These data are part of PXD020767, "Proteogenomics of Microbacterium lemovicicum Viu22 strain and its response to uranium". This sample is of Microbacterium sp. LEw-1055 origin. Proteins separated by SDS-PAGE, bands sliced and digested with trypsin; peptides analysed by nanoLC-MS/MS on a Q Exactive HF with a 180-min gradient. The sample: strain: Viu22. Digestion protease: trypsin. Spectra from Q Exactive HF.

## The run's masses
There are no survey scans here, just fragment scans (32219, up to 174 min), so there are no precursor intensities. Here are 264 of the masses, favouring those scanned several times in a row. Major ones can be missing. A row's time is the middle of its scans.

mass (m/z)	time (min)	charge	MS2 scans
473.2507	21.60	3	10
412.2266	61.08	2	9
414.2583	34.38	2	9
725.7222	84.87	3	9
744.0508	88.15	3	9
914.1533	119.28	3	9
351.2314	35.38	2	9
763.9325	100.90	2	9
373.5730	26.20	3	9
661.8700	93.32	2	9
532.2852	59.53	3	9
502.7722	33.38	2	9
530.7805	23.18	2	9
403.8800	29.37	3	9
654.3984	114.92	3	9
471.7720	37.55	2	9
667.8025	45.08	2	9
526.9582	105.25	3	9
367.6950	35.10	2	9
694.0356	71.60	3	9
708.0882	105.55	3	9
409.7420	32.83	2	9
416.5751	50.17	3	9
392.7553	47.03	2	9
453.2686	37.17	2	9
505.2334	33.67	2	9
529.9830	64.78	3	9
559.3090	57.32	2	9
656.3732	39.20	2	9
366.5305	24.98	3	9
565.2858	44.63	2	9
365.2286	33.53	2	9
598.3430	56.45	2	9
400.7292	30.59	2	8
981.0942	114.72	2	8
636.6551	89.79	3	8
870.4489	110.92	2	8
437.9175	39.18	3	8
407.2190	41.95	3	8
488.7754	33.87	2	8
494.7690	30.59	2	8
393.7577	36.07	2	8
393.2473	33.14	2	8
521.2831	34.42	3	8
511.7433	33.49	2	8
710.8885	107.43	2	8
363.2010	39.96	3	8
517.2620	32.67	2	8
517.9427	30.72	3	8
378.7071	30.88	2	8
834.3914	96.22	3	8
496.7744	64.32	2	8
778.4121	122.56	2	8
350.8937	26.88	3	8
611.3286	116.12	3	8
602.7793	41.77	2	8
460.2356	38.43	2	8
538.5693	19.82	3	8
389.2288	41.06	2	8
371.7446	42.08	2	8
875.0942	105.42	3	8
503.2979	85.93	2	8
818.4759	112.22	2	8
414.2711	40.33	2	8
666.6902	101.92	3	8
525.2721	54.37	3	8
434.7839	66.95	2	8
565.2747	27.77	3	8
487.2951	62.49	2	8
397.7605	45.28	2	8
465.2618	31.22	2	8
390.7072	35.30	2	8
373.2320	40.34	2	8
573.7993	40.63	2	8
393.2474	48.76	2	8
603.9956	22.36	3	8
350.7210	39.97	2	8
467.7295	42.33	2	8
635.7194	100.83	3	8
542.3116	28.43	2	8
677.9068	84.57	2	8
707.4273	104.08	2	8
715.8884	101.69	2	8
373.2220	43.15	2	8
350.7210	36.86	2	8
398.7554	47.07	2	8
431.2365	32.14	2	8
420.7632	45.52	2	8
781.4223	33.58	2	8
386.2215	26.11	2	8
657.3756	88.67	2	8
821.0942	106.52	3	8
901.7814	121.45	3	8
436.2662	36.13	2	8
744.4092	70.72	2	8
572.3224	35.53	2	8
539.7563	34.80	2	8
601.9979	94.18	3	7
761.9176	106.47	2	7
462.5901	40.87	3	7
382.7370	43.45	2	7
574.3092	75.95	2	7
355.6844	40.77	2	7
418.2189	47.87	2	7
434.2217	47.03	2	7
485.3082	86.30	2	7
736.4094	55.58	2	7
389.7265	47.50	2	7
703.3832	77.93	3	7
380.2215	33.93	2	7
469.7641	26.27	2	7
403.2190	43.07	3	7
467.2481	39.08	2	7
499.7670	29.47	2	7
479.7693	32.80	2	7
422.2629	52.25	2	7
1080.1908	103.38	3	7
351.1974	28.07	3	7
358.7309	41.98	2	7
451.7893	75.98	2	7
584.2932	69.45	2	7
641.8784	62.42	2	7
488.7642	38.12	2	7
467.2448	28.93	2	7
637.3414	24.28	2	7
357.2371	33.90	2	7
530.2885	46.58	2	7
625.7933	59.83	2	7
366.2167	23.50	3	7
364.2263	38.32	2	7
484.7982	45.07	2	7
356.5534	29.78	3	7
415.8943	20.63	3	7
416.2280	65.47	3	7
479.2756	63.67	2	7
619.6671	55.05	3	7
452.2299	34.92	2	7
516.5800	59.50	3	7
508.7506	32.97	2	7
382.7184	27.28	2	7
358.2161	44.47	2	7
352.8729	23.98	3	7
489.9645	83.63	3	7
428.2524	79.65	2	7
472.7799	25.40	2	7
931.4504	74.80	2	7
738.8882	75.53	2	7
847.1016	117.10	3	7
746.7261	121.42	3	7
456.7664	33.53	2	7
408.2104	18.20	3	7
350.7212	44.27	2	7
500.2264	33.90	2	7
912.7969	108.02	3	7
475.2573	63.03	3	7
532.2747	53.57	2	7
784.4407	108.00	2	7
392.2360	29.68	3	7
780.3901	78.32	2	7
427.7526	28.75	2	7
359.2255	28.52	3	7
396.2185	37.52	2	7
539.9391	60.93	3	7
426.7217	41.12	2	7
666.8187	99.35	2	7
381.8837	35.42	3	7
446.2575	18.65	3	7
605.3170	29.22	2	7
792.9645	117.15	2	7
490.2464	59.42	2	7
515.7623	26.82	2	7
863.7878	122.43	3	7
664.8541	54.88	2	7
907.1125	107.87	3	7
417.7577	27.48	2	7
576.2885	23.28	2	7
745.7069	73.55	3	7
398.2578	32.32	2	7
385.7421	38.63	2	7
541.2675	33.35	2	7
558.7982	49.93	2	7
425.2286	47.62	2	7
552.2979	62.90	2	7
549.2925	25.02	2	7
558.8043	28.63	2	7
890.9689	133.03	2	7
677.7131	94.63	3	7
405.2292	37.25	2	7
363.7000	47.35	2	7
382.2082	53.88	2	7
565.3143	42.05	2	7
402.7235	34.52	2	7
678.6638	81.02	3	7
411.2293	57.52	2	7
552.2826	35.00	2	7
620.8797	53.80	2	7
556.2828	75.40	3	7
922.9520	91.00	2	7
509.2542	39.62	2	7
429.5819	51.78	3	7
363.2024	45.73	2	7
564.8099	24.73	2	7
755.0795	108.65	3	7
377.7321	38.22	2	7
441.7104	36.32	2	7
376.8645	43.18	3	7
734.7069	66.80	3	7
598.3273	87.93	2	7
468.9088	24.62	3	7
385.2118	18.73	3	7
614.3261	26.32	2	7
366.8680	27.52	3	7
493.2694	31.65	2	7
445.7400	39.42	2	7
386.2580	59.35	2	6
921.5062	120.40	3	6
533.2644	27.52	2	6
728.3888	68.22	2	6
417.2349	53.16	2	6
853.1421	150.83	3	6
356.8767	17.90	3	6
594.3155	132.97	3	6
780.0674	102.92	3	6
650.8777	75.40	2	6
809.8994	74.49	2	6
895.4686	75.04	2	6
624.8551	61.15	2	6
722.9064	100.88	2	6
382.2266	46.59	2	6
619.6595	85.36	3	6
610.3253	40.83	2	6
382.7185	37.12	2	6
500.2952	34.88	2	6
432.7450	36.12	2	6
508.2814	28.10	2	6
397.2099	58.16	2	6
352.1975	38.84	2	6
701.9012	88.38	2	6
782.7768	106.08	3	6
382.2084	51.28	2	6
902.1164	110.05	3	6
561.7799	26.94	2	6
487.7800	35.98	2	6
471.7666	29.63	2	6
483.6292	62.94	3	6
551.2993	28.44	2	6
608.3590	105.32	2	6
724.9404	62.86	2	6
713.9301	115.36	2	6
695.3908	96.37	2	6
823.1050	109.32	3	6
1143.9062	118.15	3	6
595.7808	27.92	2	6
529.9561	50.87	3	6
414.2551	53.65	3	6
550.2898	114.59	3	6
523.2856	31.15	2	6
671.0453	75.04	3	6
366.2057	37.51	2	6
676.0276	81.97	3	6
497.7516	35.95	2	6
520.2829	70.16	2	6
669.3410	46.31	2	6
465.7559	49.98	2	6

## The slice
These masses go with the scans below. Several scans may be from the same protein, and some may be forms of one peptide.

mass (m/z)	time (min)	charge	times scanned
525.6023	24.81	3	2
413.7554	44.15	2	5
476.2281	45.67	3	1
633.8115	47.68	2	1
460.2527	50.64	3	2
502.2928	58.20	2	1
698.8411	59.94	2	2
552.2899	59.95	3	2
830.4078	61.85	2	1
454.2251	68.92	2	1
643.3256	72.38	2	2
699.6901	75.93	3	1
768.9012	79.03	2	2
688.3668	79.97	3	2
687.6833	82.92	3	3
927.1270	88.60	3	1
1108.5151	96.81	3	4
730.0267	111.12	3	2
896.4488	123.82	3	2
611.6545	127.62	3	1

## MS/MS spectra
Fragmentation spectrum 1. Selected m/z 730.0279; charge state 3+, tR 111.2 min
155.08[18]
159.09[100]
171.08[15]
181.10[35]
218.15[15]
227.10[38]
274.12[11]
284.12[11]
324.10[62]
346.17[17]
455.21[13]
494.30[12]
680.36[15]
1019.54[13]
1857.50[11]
Explained peaks:
immonium W: 159.09
b2: 324.10
PE internal: 227.10
GP internal: 155.08
y2: 218.15
y6: 680.36
y9: 1019.54
PELD internal: 455.21
y4: 494.30
GPE internal: 284.12
C[+57.0215]L internal: 274.12
What it could be:
#1 YC[+57.0215]LITSWTSGPELDAYIAK [0.90]

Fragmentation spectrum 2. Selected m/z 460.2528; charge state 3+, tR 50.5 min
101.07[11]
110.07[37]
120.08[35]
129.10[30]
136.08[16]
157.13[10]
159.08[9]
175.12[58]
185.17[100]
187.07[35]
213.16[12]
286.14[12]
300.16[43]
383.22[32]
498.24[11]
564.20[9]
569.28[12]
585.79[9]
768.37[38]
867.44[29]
Explained peaks:
a2: 185.17
y1: 175.12
DAI internal: 300.16
y7: 768.37
immonium H: 110.07
DA internal: 187.07
y3: 383.22
y8: 867.44
b2: 213.16
y5: 569.28
VDA internal: 286.14
y4: 498.24
immonium Q: 101.07
DA-CO internal: 159.08
What it could be:
#1 LVDAIVAQADAHR [0.99]

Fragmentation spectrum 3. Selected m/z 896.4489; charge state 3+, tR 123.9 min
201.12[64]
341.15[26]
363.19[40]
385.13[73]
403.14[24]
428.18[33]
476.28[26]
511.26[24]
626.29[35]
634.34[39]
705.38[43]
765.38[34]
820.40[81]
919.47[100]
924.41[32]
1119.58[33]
Explained peaks:
y9: 919.47
y8: 820.40
b4-H2O: 385.13
SL internal: 201.12
y7: 705.38
y3: 363.19
y6: 634.34
y15-NH3++: 765.38
SPQD internal: 428.18
y11: 1119.58
PQD internal: 341.15
y4: 476.28
b4: 403.14
What it could be:
#1 EASDLVSPQDVADLQSLVDAGTLTDK [0.90]

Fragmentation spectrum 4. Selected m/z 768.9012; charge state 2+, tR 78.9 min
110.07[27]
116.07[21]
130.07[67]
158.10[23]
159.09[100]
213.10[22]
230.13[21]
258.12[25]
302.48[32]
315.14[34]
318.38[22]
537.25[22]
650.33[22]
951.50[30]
Explained peaks:
immonium W: 159.09
b3: 315.14
y9: 951.50
b2: 258.12
y6: 650.33
y5: 537.25
a2: 230.13
What it could be:
#1 WAGATVISTISSESK [0.90]

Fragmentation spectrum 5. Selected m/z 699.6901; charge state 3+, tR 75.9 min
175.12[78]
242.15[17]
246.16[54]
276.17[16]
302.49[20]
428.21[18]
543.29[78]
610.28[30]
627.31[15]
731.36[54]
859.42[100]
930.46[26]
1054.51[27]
Explained peaks:
y9: 859.42
y1: 175.12
y5: 543.29
y2: 246.16
y7: 731.36
b7-NH3: 610.28
b12: 1054.51
y10: 930.46
b7: 627.31
What it could be:
#1 LGNDAGVIGAADLAGASTPAEAR [0.90]

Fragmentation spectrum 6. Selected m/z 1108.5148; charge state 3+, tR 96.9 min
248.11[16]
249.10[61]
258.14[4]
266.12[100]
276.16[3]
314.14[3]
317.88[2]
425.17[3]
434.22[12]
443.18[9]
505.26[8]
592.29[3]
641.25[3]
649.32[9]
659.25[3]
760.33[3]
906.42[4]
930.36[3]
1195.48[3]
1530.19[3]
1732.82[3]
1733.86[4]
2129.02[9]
Explained peaks:
b2: 266.12
b2-NH3: 249.10
b2-H2O: 248.11
y4: 434.22
y7: 649.32
y19: 2129.02
PTDE internal: 443.18
y5: 505.26
y9: 906.42
y2-H2O: 258.14
y2: 276.16
PTD internal: 314.14
b11: 1195.48
PTDESE internal: 659.25
y6: 592.29
What it could be:
#1 HQPTDESEAAEPLADWERELLEQGSAGTEK [0.90]

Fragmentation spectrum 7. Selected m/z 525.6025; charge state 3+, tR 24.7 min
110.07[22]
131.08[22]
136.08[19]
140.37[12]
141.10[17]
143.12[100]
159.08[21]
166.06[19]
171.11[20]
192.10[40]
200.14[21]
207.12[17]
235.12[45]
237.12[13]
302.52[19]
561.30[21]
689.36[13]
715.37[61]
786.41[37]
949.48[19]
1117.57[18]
Explained peaks:
a2: 143.12
y6: 715.37
PH internal: 235.12
SA-CO internal: 131.08
immonium H: 110.07
SA internal: 159.08
b2: 171.11
y8: 949.48
y10: 1117.57
PH-CO internal: 207.12
What it could be:
#1 AVSAEPAPHPDQVTR [0.90]

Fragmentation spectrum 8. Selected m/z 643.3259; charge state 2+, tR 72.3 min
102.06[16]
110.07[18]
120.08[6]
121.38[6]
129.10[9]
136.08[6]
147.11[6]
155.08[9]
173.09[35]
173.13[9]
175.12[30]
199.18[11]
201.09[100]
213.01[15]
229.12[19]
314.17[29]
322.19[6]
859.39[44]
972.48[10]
Explained peaks:
b2: 201.09
y7: 859.39
a2: 173.09
y1: 175.12
b3: 314.17
immonium E: 102.06
y8: 972.48
immonium F: 120.08
y2: 322.19
immonium Y: 136.08
What it could be:
#1 AELLSEGYTFR [0.99]

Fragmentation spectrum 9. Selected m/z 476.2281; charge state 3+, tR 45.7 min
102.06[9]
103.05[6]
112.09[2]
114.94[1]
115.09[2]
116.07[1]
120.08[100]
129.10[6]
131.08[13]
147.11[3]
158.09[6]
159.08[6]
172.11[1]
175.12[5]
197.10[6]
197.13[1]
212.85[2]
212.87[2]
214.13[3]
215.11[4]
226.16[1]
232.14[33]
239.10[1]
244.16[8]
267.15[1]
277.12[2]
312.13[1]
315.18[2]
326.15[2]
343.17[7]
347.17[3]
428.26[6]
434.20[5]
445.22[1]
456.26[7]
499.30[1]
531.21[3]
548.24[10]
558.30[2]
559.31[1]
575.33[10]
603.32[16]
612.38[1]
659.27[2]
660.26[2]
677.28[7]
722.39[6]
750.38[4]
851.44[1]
Explained peaks:
immonium F: 120.08
y2: 232.14
b5: 603.32
a5: 575.33
y5: 548.24
immonium E: 102.06
b4: 456.26
b3: 343.17
y6: 677.28
y1-NH3: 158.09
b2-NH3: 197.10
a6: 722.39
a4: 428.26
y1: 175.12
y4: 434.20
b6: 750.38
y2-NH3: 215.11
y5-NH3: 531.21
y3: 347.17
b2: 214.13
b3-NH3: 326.15
y6-NH3: 660.26
a3: 315.18
y6-H2O: 659.27
immonium R-NH3: 112.09
FE internal: 277.12
What it could be:
#1 GREIFFENSDGR [0.99]

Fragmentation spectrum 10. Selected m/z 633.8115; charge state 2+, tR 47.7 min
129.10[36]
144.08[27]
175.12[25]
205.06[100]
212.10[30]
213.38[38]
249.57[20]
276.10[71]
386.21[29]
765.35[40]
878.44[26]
Explained peaks:
b2: 205.06
b3: 276.10
y6: 765.35
b3-CH4SO: 212.10
y3: 386.21
y7: 878.44
y1: 175.12
What it could be:
#1 M[+15.9949]GAIISYEPNR [0.99]

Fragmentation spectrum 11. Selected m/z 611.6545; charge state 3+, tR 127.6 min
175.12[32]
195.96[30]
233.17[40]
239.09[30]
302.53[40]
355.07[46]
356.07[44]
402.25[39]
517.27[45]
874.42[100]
Explained peaks:
y8: 874.42
y5: 517.27
y4: 402.25
y1: 175.12
What it could be:
#1 ESSPAIIFIDEIDAVGR as its M+1 isotope [0.90]

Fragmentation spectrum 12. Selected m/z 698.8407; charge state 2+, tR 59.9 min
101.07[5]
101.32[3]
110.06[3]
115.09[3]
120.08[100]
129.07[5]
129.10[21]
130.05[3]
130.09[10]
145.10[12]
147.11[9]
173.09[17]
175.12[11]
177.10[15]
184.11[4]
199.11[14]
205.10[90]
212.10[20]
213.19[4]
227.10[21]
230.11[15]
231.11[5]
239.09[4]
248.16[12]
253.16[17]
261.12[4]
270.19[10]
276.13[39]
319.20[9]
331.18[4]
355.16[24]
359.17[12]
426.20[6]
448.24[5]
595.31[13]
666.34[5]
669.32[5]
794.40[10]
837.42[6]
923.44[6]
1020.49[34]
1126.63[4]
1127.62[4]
Explained peaks:
immonium F: 120.08
b2: 205.10
b3: 276.13
y9: 1020.49
PEQ internal: 355.16
PE internal: 227.10
y1-H2O: 129.10
GAT-H2O internal: 212.10
AT internal: 173.09
GAT internal: 230.11
a2: 177.10
TP internal: 199.11
y5: 595.31
b4-H2O: 359.17
AT-CO internal: 145.10
y2: 248.16
y1-NH3: 130.09
y7: 794.40
y3: 319.20
y1: 147.11
PEQA internal: 426.20
y8: 923.44
immonium Q: 101.07
y4: 448.24
GA internal: 129.07
y6: 666.34
What it could be:
#1 FGATPEQAFEATK [0.99]

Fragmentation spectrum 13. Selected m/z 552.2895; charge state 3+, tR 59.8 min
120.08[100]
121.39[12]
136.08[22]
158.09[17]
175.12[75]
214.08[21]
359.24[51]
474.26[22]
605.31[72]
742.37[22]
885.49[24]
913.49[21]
Explained peaks:
immonium F: 120.08
y1: 175.12
y5: 605.31
y3: 359.24
a8: 885.49
y4: 474.26
y6: 742.37
b8: 913.49
y1-NH3: 158.09
What it could be:
#1 IGDRPINFHMDALR [0.90]

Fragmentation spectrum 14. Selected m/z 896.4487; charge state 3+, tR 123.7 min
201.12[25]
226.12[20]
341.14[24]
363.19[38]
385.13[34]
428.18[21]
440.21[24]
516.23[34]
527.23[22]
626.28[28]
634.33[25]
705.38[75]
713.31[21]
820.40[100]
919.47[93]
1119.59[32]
The same precursor as scan 3 and at about the same time. Recurring here: that scan's y3, y6, y7, y8, y9 and y11.
Explained peaks:
y8: 820.40
y9: 919.47
y7: 705.38
y3: 363.19
b5: 516.23
b4-H2O: 385.13
y11: 1119.59
PQDVAD internal: 626.28
y6: 634.33
SL internal: 201.12
PQDV internal: 440.21
PQD internal: 341.14
SPQD internal: 428.18
PQ internal: 226.12
What it could be:
#1 EASDLVSPQDVADLQSLVDAGTLTDK [0.90]

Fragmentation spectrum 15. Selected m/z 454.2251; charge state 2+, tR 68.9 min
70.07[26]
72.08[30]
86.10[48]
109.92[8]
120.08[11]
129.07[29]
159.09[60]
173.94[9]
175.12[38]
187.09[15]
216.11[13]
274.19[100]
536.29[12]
Explained peaks:
y2: 274.19
immonium W: 159.09
y1: 175.12
immonium V: 72.08
b2: 129.07
y4: 536.29
immonium F: 120.08
What it could be:
#1 AGGWFDVR [0.99]

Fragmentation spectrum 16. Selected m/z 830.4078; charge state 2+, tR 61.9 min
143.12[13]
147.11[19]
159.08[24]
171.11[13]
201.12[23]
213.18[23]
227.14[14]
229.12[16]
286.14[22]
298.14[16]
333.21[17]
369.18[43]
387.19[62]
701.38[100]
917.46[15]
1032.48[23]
Explained peaks:
y7: 701.38
b4: 387.19
b4-H2O: 369.18
b2: 159.08
ID-CO internal: 201.12
y10: 1032.48
GID internal: 286.14
y1: 147.11
y3: 333.21
PAE internal: 298.14
ID internal: 229.12
y9: 917.46
GI-CO internal: 143.12
GI internal: 171.11
What it could be:
#1 TGIDLQDTDPAEASVK [0.90]

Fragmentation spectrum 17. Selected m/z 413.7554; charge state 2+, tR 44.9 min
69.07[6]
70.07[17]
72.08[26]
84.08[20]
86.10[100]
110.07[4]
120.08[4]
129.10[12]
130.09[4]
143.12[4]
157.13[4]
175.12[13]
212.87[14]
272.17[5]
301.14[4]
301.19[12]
Explained peaks:
immonium K-NH3: 84.08
immonium P: 70.07
y1: 175.12
y2: 272.17
What it could be:
#1 KAARGAPR [0.55]

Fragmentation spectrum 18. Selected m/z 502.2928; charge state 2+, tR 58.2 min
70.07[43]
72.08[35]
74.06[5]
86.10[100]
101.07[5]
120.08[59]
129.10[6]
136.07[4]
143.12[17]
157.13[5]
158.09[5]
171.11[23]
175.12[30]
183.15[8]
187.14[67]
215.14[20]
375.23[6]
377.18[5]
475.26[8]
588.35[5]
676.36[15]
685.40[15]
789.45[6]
Explained peaks:
immonium L/I: 86.10
a2: 187.14
immonium V: 72.08
y1: 175.12
b2: 215.14
y6: 676.36
y7: 789.45
y3: 375.23
y1-NH3: 158.09
a1: 74.06
What it could be:
#1 TLISVDVTR [0.99]

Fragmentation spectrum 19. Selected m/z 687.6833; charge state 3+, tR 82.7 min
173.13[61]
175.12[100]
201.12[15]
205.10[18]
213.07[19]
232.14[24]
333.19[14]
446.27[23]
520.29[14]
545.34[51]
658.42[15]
Explained peaks:
y1: 175.12
LS-CO internal: 173.13
y5: 545.34
y4: 446.27
LS internal: 201.12
y6: 658.42
y3: 333.19
What it could be:
#1 YGGTEVKFGADDYLVLSAR [0.90]

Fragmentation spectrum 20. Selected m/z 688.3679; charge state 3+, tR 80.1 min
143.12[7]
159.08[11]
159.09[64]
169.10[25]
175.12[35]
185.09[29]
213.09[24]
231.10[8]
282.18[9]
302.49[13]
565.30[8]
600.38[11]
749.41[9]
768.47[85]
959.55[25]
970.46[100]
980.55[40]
Explained peaks:
b10: 970.46
y7: 768.47
y9: 980.55
y1: 175.12
SP internal: 185.09
PA internal: 169.10
PD internal: 213.09
y5: 600.38
b2: 159.08
PAL internal: 282.18
What it could be:
#1 ASPSRGDLADIPDPALQALR [0.90]

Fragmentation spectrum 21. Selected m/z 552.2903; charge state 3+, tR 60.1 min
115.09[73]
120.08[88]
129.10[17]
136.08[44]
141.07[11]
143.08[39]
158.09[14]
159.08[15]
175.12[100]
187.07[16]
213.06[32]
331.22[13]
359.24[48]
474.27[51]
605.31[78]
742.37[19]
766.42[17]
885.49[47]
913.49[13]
The same precursor as scan 13 and at about the same time. Recurring here: scan 13's b8, y1, y3, y4, y5 and y6.
Explained peaks:
y1: 175.12
immonium F: 120.08
y5: 605.31
y4: 474.27
y3: 359.24
a8: 885.49
y6: 742.37
b7: 766.42
DA internal: 187.07
DA-CO internal: 159.08
y1-NH3: 158.09
b8: 913.49
What it could be:
#1 IGDRPINFHMDALR [0.90]

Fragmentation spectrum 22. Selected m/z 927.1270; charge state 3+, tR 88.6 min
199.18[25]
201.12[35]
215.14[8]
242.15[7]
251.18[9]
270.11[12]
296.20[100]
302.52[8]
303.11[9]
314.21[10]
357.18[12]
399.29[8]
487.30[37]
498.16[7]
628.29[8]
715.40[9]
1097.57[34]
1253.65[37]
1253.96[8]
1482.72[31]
Explained peaks:
b3-H2O: 296.20
y4: 487.30
y12: 1253.65
b2: 201.12
y10: 1097.57
y14: 1482.72
LDQ internal: 357.18
PDG internal: 270.11
b3: 314.21
GMN internal: 303.11
y6: 715.40
TL internal: 215.14
QL internal: 242.15
What it could be:
#1 VTLIGADPDGMNINDGVGSTHLDQLAR [0.90]

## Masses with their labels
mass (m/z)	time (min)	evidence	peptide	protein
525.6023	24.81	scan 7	AVSAEPAPHPDQVTR	-
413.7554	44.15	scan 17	KAARGAPR (uncertain)	-
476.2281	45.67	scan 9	GREIFFENSDGR	-
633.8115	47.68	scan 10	M[+15.9949]GAIISYEPNR	murA
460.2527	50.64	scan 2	LVDAIVAQADAHR	-
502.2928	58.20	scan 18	TLISVDVTR	-
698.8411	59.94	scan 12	FGATPEQAFEATK	-
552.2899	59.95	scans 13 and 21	IGDRPINFHMDALR	murA
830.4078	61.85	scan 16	TGIDLQDTDPAEASVK	-
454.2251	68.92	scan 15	AGGWFDVR	murA
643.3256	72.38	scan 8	AELLSEGYTFR	-
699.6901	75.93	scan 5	LGNDAGVIGAADLAGASTPAEAR	-
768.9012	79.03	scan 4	WAGATVISTISSESK	-
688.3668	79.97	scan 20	ASPSRGDLADIPDPALQALR	-
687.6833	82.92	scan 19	YGGTEVKFGADDYLVLSAR	-
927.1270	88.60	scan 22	VTLIGADPDGMNINDGVGSTHLDQLAR	-
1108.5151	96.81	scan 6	HQPTDESEAAEPLADWERELLEQGSAGTEK	-
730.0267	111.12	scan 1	YC[+57.0215]LITSWTSGPELDAYIAK	-
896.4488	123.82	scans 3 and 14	EASDLVSPQDVADLQSLVDAGTLTDK	-
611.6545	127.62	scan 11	ESSPAIIFIDEIDAVGR as its M+1 isotope	ftsH

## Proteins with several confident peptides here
- Scans 10, 13, 15 and 21: 3 peptides of UDP-N-acetylglucosamine 1-carboxyvinyltransferase (murA, A0A147F7P4, Microbacterium testaceum). These scans cover residues 142-155, 226-236 and 294-301 of its 457 residues.